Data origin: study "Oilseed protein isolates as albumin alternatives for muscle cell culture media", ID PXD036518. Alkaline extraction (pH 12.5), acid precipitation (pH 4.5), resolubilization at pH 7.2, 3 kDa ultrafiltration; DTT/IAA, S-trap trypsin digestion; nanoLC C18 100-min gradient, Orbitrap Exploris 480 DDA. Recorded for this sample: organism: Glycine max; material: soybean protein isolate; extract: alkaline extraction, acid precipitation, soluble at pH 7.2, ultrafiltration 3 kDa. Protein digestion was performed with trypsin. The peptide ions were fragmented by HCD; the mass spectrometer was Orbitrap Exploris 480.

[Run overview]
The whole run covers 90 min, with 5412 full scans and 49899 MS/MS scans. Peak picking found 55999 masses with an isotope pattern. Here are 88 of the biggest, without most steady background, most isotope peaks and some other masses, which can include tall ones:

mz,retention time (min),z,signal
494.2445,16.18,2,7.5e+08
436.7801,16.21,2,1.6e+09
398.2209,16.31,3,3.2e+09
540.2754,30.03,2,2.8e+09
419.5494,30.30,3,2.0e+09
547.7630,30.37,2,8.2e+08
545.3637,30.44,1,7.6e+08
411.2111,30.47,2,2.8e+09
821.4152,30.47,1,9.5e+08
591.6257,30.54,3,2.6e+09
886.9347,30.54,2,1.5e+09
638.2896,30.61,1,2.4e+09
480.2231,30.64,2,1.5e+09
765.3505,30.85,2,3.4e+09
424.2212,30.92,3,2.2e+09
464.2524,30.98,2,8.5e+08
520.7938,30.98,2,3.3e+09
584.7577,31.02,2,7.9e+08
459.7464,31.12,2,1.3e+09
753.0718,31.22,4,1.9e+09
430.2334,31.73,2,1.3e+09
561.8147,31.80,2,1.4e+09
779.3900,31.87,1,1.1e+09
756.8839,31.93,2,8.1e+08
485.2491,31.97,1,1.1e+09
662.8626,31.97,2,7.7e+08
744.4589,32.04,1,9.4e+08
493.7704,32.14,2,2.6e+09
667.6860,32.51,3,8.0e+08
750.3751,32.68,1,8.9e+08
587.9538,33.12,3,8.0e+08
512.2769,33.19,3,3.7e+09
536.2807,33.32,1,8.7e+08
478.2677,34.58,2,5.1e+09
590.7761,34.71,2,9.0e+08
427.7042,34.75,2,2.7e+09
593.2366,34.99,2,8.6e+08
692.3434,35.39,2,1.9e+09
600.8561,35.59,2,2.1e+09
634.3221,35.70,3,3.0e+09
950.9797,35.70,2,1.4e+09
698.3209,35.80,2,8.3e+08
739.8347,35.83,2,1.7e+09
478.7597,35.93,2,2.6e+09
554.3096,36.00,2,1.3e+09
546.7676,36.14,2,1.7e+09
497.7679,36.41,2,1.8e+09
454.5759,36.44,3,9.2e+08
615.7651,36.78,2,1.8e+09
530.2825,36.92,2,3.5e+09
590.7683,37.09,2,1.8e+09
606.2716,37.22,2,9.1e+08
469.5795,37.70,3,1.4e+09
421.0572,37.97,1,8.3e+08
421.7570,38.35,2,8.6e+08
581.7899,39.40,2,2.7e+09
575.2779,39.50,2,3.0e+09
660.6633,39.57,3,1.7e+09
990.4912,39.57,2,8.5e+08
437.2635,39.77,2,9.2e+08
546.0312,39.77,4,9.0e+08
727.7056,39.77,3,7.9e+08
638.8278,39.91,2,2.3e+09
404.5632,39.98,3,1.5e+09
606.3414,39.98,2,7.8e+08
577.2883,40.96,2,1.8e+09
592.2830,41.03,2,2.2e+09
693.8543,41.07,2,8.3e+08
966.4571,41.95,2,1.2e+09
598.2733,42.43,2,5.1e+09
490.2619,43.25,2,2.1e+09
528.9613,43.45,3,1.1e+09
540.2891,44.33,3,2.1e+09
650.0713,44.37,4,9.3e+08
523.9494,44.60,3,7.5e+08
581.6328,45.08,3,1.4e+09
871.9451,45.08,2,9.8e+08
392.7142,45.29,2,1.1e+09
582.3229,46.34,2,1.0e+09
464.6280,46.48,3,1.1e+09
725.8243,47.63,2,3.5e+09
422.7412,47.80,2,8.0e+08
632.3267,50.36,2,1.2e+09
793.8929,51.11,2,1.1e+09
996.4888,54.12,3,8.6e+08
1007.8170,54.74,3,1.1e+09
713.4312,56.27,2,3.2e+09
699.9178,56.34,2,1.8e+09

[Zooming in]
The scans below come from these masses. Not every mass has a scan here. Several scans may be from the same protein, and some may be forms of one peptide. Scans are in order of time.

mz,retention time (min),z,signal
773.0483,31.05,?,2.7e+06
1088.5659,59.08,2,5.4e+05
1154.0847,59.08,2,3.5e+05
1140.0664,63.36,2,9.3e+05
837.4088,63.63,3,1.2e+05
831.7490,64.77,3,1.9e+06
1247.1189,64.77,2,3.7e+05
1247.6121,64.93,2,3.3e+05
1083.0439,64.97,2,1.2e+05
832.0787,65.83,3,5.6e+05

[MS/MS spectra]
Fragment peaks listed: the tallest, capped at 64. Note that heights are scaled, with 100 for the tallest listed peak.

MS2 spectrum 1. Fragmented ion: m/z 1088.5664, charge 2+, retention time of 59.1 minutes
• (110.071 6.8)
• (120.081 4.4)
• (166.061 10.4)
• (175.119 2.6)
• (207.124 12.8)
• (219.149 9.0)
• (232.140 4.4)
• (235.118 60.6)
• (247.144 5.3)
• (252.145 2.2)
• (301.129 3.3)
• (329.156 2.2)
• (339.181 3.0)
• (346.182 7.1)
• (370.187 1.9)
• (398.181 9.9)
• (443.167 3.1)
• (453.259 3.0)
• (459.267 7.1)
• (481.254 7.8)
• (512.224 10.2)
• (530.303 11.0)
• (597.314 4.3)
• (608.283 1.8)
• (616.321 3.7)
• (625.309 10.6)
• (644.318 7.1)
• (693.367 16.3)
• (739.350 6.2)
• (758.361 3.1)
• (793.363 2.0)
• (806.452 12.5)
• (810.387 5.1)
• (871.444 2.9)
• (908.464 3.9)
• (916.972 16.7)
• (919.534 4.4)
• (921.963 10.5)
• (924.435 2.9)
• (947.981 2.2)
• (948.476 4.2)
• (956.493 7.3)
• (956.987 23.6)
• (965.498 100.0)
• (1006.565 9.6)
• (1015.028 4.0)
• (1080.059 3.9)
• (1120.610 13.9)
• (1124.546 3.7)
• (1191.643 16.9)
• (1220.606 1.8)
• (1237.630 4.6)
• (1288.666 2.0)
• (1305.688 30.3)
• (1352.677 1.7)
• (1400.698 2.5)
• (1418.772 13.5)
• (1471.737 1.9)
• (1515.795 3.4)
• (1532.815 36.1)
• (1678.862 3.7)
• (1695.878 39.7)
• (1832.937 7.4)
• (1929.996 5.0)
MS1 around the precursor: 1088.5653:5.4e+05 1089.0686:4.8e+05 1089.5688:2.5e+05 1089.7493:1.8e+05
Annotated peaks: 110.071 is imm. H, 120.081 is imm. F, 175.119 is y1+, 207.124 is int PH-CO, 219.149 is a2+, 232.140 is y2+, 235.118 is int PH, 247.144 is b2+, 301.129 is int HY, 329.156 is y3-NH3+, 346.182 is y3+, 398.181 is int PHY, 453.259 is a4+, 459.267 is y4+, 481.254 is b4+, 512.224 is int PHYN, 530.303 is y5+, 616.321 is a5+, 625.309 is int PHYNL, 644.318 is b5+, 693.367 is y6+, 739.350 is int PHYNLN, 758.361 is b6+, 806.452 is y7+, 871.444 is b7+, 908.464 is y16-NH3++, 916.972 is y16++, 919.534 is y8+, 956.493 is y17-H2O++, 956.987 is y17-NH3++, 965.498 is y17++, 1006.565 is y9+, 1015.028 is y18++, 1080.059 is prec-NH3++, 1120.610 is y10+, 1191.643 is y11+, 1288.666 is y12-NH3+, 1305.688 is y12+, 1352.677 is b12-H2O+, 1418.772 is y13+, 1515.795 is y14-NH3+, 1532.815 is y14+, 1678.862 is y15-NH3+, 1695.878 is y15+, 1832.937 is y16+, 1929.996 is y17+
Candidate sequences:
  FVPHYNLNANSIIYALNGR	secure, 99%
Source protein: Glycinin G1 (GY1, P04776) (or a close relative)

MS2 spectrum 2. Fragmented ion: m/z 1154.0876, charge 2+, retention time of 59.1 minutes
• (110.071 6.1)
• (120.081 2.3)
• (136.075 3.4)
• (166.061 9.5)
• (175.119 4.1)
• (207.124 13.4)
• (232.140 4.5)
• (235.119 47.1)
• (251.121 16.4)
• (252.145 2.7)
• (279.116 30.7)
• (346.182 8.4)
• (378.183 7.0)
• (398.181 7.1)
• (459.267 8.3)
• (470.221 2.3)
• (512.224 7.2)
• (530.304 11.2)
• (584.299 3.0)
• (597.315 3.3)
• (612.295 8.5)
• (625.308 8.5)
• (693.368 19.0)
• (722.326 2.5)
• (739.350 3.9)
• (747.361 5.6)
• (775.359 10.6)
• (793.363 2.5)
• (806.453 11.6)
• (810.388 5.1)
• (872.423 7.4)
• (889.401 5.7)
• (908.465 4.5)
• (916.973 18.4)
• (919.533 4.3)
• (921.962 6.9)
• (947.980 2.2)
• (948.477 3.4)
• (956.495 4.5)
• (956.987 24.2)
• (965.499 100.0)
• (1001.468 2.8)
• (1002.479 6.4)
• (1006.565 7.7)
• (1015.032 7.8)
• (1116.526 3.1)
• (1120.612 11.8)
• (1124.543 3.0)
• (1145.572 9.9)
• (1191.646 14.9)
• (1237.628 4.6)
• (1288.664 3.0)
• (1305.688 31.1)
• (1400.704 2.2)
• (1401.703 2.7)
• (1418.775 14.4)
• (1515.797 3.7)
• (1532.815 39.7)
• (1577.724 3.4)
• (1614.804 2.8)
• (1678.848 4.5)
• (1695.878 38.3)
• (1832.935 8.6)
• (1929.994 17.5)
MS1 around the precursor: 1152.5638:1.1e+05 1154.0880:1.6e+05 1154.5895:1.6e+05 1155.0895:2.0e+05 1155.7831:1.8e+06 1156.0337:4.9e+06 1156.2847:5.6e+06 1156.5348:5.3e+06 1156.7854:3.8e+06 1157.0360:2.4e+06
Compared with scan 1, this peptide measures about 131.04 Da heavier. The two peak together, so the shorter may have broken off the longer in the ion source. The peaks in common include scan 1's y13+, y14+, y15+, y16+, y16++, y17+, y17++ and y18++. Shifted by that mass: scan 1's b2+ to 378.183 (b3+ here), b4+ to 612.295 (b5+ here), b5+ to 775.359 (b6+ here), b6+ to 889.401 (b7+ here), b7+ to 1002.479 (b8+ here).
Annotated peaks: 110.071 is imm. H, 120.081 is imm. F, 136.075 is imm. Y, 175.119 is y1+, 207.124 is int PH-CO, 232.140 is y2+, 235.119 is int PH, 251.121 is a2+, 279.116 is b2+, 346.182 is y3+, 378.183 is b3+, 398.181 is int PHY, 459.267 is y4+, 512.224 is int PHYN, 530.304 is y5+, 584.299 is a5+, 612.295 is b5+, 625.308 is int PHYNL, 693.368 is y6+, 739.350 is int PHYNLN, 747.361 is a6+, 775.359 is b6+, 806.453 is y7+, 889.401 is b7+, 908.465 is y16-NH3++, 916.973 is y16++, 919.533 is y8+, 956.495 is y17-H2O++, 956.987 is y17-NH3++, 965.499 is y17++, 1002.479 is b8+, 1006.565 is y9+, 1015.032 is y18++, 1116.526 is b9+, 1120.612 is y10+, 1145.572 is prec-NH3++, 1191.646 is y11+, 1288.664 is y12-NH3+, 1305.688 is y12+, 1418.775 is y13+, 1515.797 is y14-NH3+, 1532.815 is y14+, 1614.804 is b14+, 1678.848 is y15-NH3+, 1695.878 is y15+, 1832.935 is y16+, 1929.994 is y17+
Candidate sequences:
  MFVPHYNLNANSIIYALNGR	secure, 99%
Source protein: Glycinin G1 (GY1, P04776) (or a close relative)

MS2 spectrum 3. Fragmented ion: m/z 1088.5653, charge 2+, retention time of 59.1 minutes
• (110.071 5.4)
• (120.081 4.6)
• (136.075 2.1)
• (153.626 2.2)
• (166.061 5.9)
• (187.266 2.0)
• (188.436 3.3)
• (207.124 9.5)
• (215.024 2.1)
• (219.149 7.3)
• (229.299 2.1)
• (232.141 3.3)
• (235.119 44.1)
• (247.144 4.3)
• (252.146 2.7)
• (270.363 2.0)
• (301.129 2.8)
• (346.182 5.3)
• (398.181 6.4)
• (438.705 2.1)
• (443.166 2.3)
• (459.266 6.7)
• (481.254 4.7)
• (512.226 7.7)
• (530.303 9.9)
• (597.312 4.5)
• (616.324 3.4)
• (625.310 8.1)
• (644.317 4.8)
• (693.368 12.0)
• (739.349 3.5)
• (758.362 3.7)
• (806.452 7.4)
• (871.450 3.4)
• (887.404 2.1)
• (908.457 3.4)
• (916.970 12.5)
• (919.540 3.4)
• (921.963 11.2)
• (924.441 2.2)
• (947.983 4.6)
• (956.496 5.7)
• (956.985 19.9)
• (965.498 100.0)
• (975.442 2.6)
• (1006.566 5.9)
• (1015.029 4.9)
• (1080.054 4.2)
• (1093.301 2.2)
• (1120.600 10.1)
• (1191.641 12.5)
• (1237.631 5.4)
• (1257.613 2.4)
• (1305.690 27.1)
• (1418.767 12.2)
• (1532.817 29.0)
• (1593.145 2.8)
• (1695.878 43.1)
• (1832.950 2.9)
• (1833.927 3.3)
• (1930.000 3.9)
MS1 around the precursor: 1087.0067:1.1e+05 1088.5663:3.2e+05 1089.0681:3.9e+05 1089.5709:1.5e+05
Same precursor as scan 1 and at about the same time. The peaks in common include scan 1's y13+, y14+, y15+, y16+, y16++, y17+, y17++ and y18++.
Annotated peaks: 110.071 is imm. H, 120.081 is imm. F, 136.075 is imm. Y, 207.124 is int PH-CO, 219.149 is a2+, 232.141 is y2+, 235.119 is int PH, 247.144 is b2+, 301.129 is int HY, 346.182 is y3+, 398.181 is int PHY, 459.266 is y4+, 481.254 is b4+, 512.226 is int PHYN, 530.303 is y5+, 616.324 is a5+, 625.310 is int PHYNL, 644.317 is b5+, 693.368 is y6+, 739.349 is int PHYNLN, 758.362 is b6+, 806.452 is y7+, 871.450 is b7+, 908.457 is y16-NH3++, 916.970 is y16++, 919.540 is y8+, 956.496 is y17-H2O++, 956.985 is y17-NH3++, 965.498 is y17++, 1006.566 is y9+, 1015.029 is y18++, 1080.054 is prec-NH3++, 1120.600 is y10+, 1191.641 is y11+, 1257.613 is b11+, 1305.690 is y12+, 1418.767 is y13+, 1532.817 is y14+, 1695.878 is y15+, 1832.950 is y16+, 1930.000 is y17+
Candidate sequences:
  FVPHYNLNANSIIYALNGR	secure, 99%
Source protein: Glycinin G1 (GY1, P04776) (or a close relative)

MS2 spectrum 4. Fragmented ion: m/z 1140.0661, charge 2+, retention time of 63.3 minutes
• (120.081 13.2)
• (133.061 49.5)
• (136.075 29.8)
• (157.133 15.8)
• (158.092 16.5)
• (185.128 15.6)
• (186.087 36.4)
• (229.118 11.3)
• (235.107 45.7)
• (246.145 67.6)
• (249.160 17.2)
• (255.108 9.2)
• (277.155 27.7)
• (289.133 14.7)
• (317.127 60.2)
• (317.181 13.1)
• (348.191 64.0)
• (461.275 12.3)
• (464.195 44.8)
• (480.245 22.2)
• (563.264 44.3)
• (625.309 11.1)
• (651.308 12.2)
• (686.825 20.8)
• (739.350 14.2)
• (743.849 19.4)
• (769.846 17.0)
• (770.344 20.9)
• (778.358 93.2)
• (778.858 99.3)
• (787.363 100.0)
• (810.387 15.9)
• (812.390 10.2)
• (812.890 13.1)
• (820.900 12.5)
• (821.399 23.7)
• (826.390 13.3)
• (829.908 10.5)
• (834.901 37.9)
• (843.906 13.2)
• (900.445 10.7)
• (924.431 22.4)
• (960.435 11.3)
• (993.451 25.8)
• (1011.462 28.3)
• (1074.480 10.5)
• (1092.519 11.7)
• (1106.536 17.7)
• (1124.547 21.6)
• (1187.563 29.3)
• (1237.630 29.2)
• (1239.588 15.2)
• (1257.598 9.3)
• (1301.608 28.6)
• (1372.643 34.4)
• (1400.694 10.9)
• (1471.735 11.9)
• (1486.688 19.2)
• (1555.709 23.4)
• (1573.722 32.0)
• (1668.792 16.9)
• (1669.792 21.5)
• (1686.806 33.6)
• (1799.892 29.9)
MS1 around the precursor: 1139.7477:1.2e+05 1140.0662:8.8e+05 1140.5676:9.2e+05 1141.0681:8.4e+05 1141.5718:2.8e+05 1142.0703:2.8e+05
Annotated peaks: 120.081 is imm. F, 133.061 is y1+, 136.075 is imm. Y, 157.133 is int AL-CO, 158.092 is a2+, 185.128 is int AL, 186.087 is b2+, 229.118 is y2-NH3+, 235.107 is int YA, 246.145 is y2+, 249.160 is int IY-CO, 277.155 is int IY, 289.133 is a3+, 317.127 is b3+, 317.181 is y3+, 348.191 is int IYA, 461.275 is int IIYA, 464.195 is b4+, 480.245 is y4+, 563.264 is b5+, 625.309 is int PHYNL, 651.308 is b11++, 686.825 is b12++, 739.350 is int PHYNLN, 743.849 is b13++, 778.358 is b14-H2O++, 778.858 is b14-H2O++ 13C, 787.363 is b14++, 834.901 is b15-H2O++, 843.906 is b15++, 900.445 is b16++, 960.435 is b8+, 1074.480 is b9+, 1187.563 is b10+, 1301.608 is b11+, 1372.643 is b12+, 1486.688 is b13+, 1555.709 is b14-H2O+, 1573.722 is b14+, 1668.792 is b15-H2O+, 1669.792 is b15-H2O+ 13C, 1686.806 is b15+, 1799.892 is b16+
Candidate sequences:
  NAMFVPHYNLNANSIIYALN	secure, 99%
Source protein: Glycinin G1 (GY1, P04776) (or a close relative)

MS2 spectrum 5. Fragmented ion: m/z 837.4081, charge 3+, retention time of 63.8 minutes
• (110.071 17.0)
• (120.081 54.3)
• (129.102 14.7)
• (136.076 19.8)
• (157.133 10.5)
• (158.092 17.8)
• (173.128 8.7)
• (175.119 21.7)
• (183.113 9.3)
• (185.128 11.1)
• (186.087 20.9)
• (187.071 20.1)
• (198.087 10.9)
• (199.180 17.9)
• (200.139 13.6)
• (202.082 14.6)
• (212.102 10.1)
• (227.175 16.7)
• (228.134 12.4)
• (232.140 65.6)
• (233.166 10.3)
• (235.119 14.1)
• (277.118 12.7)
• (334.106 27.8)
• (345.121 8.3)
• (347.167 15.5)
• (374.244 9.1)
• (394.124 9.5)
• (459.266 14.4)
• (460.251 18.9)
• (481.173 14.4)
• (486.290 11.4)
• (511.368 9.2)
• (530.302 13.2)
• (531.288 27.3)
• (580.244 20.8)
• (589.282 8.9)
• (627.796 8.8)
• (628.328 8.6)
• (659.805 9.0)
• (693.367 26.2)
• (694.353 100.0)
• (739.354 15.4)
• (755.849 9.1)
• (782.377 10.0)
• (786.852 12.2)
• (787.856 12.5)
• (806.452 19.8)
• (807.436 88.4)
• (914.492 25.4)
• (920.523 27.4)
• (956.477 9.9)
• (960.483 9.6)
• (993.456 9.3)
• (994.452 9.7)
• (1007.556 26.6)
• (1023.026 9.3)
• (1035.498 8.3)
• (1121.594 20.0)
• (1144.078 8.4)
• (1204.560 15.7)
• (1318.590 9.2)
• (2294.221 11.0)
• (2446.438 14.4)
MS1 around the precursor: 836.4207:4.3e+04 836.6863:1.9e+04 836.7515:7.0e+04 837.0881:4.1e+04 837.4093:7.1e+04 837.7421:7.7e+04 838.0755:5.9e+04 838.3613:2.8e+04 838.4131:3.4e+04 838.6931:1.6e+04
Annotated peaks: 110.071 is imm. H, 120.081 is imm. F, 136.076 is imm. Y, 157.133 is int AL-CO, 158.092 is y1-NH3+, 175.119 is y1+, 185.128 is int AL, 186.087 is int NA, 187.071 is b2+, 199.180 is int II-CO, 200.139 is int NL-CO, 202.082 is int NS, 227.175 is int II, 228.134 is int NL, 232.140 is y2+, 235.119 is int PH, 334.106 is b3+, 347.167 is y3+, 460.251 is y4+, 481.173 is b4+, 531.288 is y5+, 580.244 is b5+, 694.353 is y6+, 739.354 is int PHYNLN, 786.852 is b14-H2O++, 807.436 is y7+, 920.523 is y8+, 1007.556 is y9+, 1121.594 is y10+, 1318.590 is b11+
Candidate sequences:
  N(deam)AM(ox)FVPHYNLNANSIIYALN(deam)GR	secure, 98%
Source protein: Glycinin G1 (GY1, P04776) (or a close relative)

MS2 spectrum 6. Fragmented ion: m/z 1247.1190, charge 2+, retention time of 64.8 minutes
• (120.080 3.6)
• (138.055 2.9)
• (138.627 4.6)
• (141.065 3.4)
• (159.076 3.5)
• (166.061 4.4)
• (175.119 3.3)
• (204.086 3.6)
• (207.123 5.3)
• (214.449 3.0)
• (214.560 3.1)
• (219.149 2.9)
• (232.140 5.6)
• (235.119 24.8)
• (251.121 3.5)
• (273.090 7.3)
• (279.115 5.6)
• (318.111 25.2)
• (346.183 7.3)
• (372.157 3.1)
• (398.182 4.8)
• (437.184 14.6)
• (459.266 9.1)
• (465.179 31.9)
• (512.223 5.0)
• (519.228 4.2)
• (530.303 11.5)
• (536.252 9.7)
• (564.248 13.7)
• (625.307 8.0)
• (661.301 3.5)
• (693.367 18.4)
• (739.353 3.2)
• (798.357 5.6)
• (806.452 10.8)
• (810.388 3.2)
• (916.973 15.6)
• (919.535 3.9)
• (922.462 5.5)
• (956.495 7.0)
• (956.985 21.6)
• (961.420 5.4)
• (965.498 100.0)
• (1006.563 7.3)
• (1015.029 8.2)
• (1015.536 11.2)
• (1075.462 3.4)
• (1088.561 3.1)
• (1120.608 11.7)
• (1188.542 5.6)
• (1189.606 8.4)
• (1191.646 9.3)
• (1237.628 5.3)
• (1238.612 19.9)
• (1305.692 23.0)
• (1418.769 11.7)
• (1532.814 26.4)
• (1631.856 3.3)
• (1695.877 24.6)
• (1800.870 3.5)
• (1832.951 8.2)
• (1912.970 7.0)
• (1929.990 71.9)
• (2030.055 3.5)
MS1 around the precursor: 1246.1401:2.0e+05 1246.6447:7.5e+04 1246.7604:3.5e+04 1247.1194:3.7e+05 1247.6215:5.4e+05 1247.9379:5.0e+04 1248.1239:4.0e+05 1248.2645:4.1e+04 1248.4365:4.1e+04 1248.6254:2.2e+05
Against scan 2, the neutral mass is about 186.06 Da heavier. Recurring here: that scan's y13+, y14+, y15+, y16+, y16++, y17+, y17++ and y18++. Shifted by that mass: that scan's b2+ to 465.179 (b4+ here), b3+ to 564.248 (b5+ here), b5+ to 798.357 (b7+ here), b6+ to 961.420 (b8+ here), b7+ to 1075.462 (b9+ here).
Annotated peaks: 120.080 is imm. F, 159.076 is a2+, 175.119 is y1+, 207.123 is int PH-CO, 232.140 is y2+, 235.119 is int PH, 251.121 is int MF-CO, 279.115 is int MF, 318.111 is b3+, 346.183 is y3+, 398.182 is int PHY, 437.184 is a4+, 459.266 is y4+, 465.179 is b4+, 512.223 is int PHYN, 530.303 is y5+, 536.252 is a5+, 564.248 is b5+, 625.307 is int PHYNL, 661.301 is b6+, 693.367 is y6+, 739.353 is int PHYNLN, 798.357 is b7+, 806.452 is y7+, 916.973 is y16++, 919.535 is y8+, 956.495 is y17-H2O++, 956.985 is y17-NH3++, 961.420 is b8+, 965.498 is y17++, 1006.563 is y9+, 1015.029 is y18++, 1015.536 is y18++ 13C, 1075.462 is b9+, 1088.561 is y19++, 1120.608 is y10+, 1188.542 is b10+, 1189.606 is y21++, 1191.646 is y11+, 1238.612 is prec-NH3++, 1305.692 is y12+, 1418.769 is y13+, 1532.814 is y14+, 1695.877 is y15+, 1800.870 is b16+, 1832.951 is y16+, 1912.970 is y17-NH3+, 1929.990 is y17+
Candidate sequences:
  N(deam)AMFVPHYNLNANSIIYALNGR	secure, 99%
Source protein: Glycinin G1 (GY1, P04776) (or a close relative)

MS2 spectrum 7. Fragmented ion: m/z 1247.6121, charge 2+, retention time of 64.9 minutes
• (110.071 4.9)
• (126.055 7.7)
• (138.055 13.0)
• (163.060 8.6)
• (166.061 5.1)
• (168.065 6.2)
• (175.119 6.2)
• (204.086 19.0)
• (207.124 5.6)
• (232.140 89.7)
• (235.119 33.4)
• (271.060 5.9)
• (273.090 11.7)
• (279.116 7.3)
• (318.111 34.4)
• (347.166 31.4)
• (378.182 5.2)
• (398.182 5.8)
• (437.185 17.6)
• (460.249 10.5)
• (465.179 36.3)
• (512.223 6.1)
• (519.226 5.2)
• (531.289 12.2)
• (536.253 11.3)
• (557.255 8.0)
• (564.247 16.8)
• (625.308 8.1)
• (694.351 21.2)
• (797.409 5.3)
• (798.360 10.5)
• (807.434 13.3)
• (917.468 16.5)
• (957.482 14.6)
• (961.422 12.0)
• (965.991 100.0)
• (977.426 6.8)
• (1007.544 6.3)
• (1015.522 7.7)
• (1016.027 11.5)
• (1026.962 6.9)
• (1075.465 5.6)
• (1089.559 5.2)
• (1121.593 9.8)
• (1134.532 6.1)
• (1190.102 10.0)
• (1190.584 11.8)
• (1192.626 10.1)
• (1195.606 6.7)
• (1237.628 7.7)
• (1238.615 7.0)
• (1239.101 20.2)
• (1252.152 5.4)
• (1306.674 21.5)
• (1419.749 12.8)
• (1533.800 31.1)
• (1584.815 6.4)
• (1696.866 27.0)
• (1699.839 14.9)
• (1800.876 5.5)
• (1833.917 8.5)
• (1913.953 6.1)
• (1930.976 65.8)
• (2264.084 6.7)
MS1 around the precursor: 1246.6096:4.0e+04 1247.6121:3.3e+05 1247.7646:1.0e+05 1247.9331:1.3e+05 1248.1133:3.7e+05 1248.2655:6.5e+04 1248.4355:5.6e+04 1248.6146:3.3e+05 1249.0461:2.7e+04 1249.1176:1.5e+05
Against scan 6, this peptide measures about 0.99 Da heavier. Recurring here: that scan's b4+, b5+, b7+, b8+, b9+, b16+, y1+ and y2+. Shifted by that mass: scan 6's y3+ to 347.166, y4+ to 460.249, y5+ to 531.289, y6+ to 694.351, y7+ to 807.434.
Annotated peaks: 110.071 is imm. H, 175.119 is y1+, 207.124 is int PH-CO, 232.140 is y2+, 235.119 is int PH, 279.116 is int MF, 318.111 is b3+, 347.166 is y3+, 378.182 is int MFV, 398.182 is int PHY, 437.185 is a4+, 460.249 is y4+, 465.179 is b4+, 512.223 is int PHYN, 531.289 is y5+, 536.253 is a5+, 564.247 is b5+, 625.308 is int PHYNL, 694.351 is y6+, 798.360 is b7+, 807.434 is y7+, 917.468 is y16++, 957.482 is y17-NH3++, 961.422 is b8+, 965.991 is y17++, 1007.544 is y9+, 1015.522 is y18++, 1016.027 is y18++ 13C, 1075.465 is b9+, 1121.593 is y10+, 1190.102 is y21++, 1192.626 is y11+, 1238.615 is prec-H2O++, 1239.101 is prec-NH3++, 1306.674 is y12+, 1419.749 is y13+, 1533.800 is y14+, 1696.866 is y15+, 1800.876 is b16+, 1833.917 is y16+, 1913.953 is y17-NH3+, 1930.976 is y17+
Candidate sequences:
  N(deam)AMFVPHYNLNANSIIYALN(deam)GR	probable, 95%
Source protein: Glycinin G1 (GY1, P04776) (or a close relative)

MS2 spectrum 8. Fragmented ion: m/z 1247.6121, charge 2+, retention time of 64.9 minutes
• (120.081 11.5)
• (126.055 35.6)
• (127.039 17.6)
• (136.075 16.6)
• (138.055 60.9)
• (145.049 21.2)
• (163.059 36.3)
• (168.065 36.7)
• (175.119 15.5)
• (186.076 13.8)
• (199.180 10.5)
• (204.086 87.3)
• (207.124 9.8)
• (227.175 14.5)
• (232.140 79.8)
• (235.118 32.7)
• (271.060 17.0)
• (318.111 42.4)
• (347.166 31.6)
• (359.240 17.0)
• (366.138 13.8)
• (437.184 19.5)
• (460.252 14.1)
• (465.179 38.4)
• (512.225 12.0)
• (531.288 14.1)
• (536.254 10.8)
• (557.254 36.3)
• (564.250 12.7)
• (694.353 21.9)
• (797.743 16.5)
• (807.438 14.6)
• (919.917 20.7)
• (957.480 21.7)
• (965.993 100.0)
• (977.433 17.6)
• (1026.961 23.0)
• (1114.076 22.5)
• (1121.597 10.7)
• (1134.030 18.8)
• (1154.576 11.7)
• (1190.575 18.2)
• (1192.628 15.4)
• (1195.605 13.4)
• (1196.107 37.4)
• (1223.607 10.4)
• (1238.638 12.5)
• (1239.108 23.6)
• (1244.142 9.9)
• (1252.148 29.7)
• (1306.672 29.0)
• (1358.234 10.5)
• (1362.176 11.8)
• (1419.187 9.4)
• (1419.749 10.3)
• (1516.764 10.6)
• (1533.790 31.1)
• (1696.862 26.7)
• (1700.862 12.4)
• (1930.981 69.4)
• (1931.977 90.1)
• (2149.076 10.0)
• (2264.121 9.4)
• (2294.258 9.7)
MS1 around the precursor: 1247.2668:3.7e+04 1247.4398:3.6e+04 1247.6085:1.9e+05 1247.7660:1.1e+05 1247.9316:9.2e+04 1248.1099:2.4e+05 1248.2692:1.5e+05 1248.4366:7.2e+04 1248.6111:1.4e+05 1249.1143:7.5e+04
The same precursor as scan 7 and at about the same time. The peaks in common include scan 7's y10+, y11+, y12+, y13+, y14+, y15+, y17+ and y17++.
Annotated peaks: 120.081 is imm. F, 136.075 is imm. Y, 175.119 is y1+, 199.180 is int II-CO, 207.124 is int PH-CO, 227.175 is int II, 232.140 is y2+, 235.118 is int PH, 318.111 is b3+, 347.166 is y3+, 437.184 is a4+, 460.252 is y4+, 465.179 is b4+, 512.225 is int PHYN, 531.288 is y5+, 536.254 is a5+, 564.250 is b5+, 694.353 is y6+, 807.438 is y7+, 957.480 is y17-NH3++, 965.993 is y17++, 1121.597 is y10+, 1154.576 is y20++, 1192.628 is y11+, 1239.108 is prec-NH3++, 1306.672 is y12+, 1419.749 is y13+, 1516.764 is y14-NH3+, 1533.790 is y14+, 1696.862 is y15+, 1930.981 is y17+, 1931.977 is y17+ 13C
Candidate sequences:
  N(deam)AMFVPHYNLNANSIIYALN(deam)GR	probable, 90%
Source protein: Glycinin G1 (GY1, P04776) (or a close relative)

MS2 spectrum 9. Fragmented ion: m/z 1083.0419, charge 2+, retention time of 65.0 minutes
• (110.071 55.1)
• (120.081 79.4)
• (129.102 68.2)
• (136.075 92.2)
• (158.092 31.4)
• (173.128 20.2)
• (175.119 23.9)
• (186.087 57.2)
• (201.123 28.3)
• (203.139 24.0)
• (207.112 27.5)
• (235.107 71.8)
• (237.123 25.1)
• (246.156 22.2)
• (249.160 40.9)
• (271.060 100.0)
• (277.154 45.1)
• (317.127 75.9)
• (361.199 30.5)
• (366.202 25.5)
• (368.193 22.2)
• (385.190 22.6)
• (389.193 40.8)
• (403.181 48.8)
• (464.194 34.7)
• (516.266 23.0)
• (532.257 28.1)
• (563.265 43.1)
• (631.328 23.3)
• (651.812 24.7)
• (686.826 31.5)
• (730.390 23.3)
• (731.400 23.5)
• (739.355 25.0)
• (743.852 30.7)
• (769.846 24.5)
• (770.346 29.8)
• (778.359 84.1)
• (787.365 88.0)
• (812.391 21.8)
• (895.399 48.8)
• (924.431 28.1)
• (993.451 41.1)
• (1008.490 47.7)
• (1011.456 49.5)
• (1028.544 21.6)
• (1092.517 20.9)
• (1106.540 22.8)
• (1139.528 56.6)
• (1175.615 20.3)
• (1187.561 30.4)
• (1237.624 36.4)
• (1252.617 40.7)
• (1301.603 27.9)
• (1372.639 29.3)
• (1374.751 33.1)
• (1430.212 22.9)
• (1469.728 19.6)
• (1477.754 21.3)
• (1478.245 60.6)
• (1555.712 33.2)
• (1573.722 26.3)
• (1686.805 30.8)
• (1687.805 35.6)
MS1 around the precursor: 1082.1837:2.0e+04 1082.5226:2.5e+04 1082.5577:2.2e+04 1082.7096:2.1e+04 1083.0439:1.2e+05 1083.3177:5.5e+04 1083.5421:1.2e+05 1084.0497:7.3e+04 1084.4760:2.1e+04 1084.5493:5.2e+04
Compared with scan 4, this peptide measures about 114.05 Da lighter. The peaks in common include scan 4's b10+, b11+, b12+, b12++, b13++, b14+, b14++ and b15+. Moved by the same mass: scan 4's y3+ to 203.139 (y2+ here), y4+ to 366.202 (y3+ here).
Annotated peaks: 110.071 is imm. H, 120.081 is imm. F, 136.075 is imm. Y, 158.092 is a2+, 173.128 is int SI-CO, 186.087 is b2+, 201.123 is int SI, 203.139 is y2+, 207.112 is int YA-CO, 235.107 is int YA, 249.160 is int IY-CO, 277.154 is int IY, 317.127 is b3+, 366.202 is y3+, 464.194 is b4+, 563.265 is b5+, 686.826 is b12++, 739.355 is int PHYNLN, 743.852 is b13++, 778.359 is b14-H2O++, 787.365 is b14++, 1008.490 is b18-H2O++, 1187.561 is b10+, 1301.603 is b11+, 1372.639 is b12+, 1555.712 is b14-H2O+, 1573.722 is b14+, 1686.805 is b15+, 1687.805 is b15+ 13C
Candidate sequences:
  NAMFVPHYNLNANSIIYAL	secure, 99%
Source protein: Glycinin G1 (GY1, P04776) (or a close relative)

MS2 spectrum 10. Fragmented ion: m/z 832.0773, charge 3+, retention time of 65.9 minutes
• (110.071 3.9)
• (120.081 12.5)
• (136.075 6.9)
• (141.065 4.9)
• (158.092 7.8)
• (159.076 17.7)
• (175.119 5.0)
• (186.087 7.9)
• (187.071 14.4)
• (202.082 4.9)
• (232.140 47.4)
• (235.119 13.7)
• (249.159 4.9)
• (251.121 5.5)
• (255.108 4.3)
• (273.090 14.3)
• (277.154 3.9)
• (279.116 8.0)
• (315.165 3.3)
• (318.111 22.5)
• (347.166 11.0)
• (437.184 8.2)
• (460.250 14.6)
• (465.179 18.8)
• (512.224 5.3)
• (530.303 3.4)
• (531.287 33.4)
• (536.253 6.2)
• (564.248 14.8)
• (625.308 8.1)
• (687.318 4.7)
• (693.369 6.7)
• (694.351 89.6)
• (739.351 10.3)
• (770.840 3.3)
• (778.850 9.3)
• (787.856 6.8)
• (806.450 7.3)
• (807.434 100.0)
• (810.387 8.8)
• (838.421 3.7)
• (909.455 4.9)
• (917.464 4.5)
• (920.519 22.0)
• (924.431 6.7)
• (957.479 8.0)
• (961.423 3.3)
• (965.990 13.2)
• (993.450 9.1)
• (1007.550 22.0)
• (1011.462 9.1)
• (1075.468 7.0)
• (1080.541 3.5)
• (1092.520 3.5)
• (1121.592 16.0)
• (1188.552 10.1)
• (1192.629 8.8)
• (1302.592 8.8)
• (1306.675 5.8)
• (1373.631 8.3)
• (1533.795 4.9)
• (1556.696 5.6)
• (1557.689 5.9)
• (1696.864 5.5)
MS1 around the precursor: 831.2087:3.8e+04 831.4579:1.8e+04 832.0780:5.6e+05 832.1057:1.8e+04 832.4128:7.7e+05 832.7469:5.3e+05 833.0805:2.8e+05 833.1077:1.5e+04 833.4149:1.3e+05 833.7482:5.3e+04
The same neutral mass as scan 7, in a different charge state. Recurring here: that scan's y9+, y10+, y11+, y12+, y14+, y15+, y16++ and y17++.
Annotated peaks: 110.071 is imm. H, 120.081 is imm. F, 136.075 is imm. Y, 158.092 is y1-NH3+, 159.076 is a2+, 175.119 is y1+, 186.087 is int NA, 187.071 is b2+, 202.082 is int NS, 232.140 is y2+, 235.119 is int PH, 249.159 is int IY-CO, 251.121 is int MF-CO, 277.154 is int IY, 279.116 is int MF, 315.165 is int NSI, 318.111 is b3+, 347.166 is y3+, 437.184 is a4+, 460.250 is y4+, 465.179 is b4+, 512.224 is int PHYN, 531.287 is y5+, 536.253 is a5+, 564.248 is b5+, 625.308 is int PHYNL, 687.318 is b12++, 694.351 is y6+, 739.351 is int PHYNLN, 778.850 is b14-H2O++, 787.856 is b14++, 807.434 is y7+, 917.464 is y16++, 920.519 is y8+, 957.479 is y17-NH3++, 961.423 is b8+, 965.990 is y17++, 1007.550 is y9+, 1075.468 is b9+, 1080.541 is y19-NH3++, 1121.592 is y10+, 1188.552 is b10+, 1192.629 is y11+, 1302.592 is b11+, 1306.675 is y12+, 1373.631 is b12+, 1533.795 is y14+, 1556.696 is b14-H2O+, 1557.689 is b14-NH3+, 1696.864 is y15+
Candidate sequences:
  N(deam)AMFVPHYNLNANSIIYALN(deam)GR	secure, 98%
Source protein: Glycinin G1 (GY1, P04776) (or a close relative)

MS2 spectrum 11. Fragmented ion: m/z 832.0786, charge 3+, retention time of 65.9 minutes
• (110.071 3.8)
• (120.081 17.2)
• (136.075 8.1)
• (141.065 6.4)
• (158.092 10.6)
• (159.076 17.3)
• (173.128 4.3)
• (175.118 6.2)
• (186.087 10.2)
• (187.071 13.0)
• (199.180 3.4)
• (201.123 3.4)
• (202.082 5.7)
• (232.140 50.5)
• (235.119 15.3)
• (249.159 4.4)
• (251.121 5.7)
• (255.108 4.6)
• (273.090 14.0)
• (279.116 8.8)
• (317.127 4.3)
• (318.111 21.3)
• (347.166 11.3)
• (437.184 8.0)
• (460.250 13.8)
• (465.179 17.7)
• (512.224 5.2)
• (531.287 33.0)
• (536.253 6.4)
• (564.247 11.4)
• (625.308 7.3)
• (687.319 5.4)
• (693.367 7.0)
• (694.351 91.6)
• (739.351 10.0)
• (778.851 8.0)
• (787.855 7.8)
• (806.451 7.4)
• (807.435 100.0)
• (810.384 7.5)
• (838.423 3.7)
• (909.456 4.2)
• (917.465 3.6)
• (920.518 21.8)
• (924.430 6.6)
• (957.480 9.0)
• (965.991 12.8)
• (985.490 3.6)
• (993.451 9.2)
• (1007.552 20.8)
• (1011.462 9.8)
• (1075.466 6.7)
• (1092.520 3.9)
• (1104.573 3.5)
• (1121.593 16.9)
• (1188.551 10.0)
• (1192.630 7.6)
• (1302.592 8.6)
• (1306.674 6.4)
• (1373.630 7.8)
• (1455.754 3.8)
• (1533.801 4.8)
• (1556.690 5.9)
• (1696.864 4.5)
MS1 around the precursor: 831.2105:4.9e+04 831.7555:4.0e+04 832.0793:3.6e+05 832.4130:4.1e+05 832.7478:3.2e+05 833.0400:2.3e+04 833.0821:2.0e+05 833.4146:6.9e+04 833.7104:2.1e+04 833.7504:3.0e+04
The same precursor as scan 10 and at about the same time. Recurring here: that scan's y9+, y10+, y11+, y12+, y14+, y15+, y16++ and y17++.
Annotated peaks: 110.071 is imm. H, 120.081 is imm. F, 136.075 is imm. Y, 158.092 is y1-NH3+, 159.076 is a2+, 173.128 is int SI-CO, 175.118 is y1+, 186.087 is int NA, 187.071 is b2+, 201.123 is int SI, 202.082 is int NS, 232.140 is y2+, 235.119 is int PH, 251.121 is int MF-CO, 279.116 is int MF, 318.111 is b3+, 347.166 is y3+, 437.184 is a4+, 460.250 is y4+, 465.179 is b4+, 512.224 is int PHYN, 531.287 is y5+, 536.253 is a5+, 564.247 is b5+, 625.308 is int PHYNL, 687.319 is b12++, 694.351 is y6+, 739.351 is int PHYNLN, 778.851 is b14-H2O++, 787.855 is b14++, 807.435 is y7+, 917.465 is y16++, 920.518 is y8+, 957.480 is y17-NH3++, 965.991 is y17++, 1007.552 is y9+, 1075.466 is b9+, 1104.573 is y10-NH3+, 1121.593 is y10+, 1188.551 is b10+, 1192.630 is y11+, 1302.592 is b11+, 1306.674 is y12+, 1373.630 is b12+, 1533.801 is y14+, 1556.690 is b14-H2O+, 1696.864 is y15+
Candidate sequences:
  N(deam)AMFVPHYNLNANSIIYALN(deam)GR	secure, 98%
Source protein: Glycinin G1 (GY1, P04776) (or a close relative)

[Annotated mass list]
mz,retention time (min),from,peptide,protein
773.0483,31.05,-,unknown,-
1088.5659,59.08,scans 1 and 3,FVPHYNLNANSIIYALNGR,GY1 (or a close relative)
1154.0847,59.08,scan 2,MFVPHYNLNANSIIYALNGR,GY1 (or a close relative)
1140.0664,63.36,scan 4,NAMFVPHYNLNANSIIYALN,GY1 (or a close relative)
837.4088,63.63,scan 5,N(deam)AM(ox)FVPHYNLNANSIIYALN(deam)GR,GY1 (or a close relative)
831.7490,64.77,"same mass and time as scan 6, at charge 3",N(deam)AMFVPHYNLNANSIIYALNGR,GY1 (or a close relative)
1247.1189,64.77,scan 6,N(deam)AMFVPHYNLNANSIIYALNGR,GY1 (or a close relative)
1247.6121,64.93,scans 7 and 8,N(deam)AMFVPHYNLNANSIIYALN(deam)GR,GY1 (or a close relative)
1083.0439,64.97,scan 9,NAMFVPHYNLNANSIIYAL,GY1 (or a close relative)
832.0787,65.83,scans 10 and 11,N(deam)AMFVPHYNLNANSIIYALN(deam)GR,GY1 (or a close relative)

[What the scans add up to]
- Scans 1, 2, 3, 4, 5, 6, 7, 8, 9, 10 and 11: 5 peptides of Glycinin G1 (GY1, P04776). These scans cover residues 367-388 of its 495 residues. Each could also come from a close relative.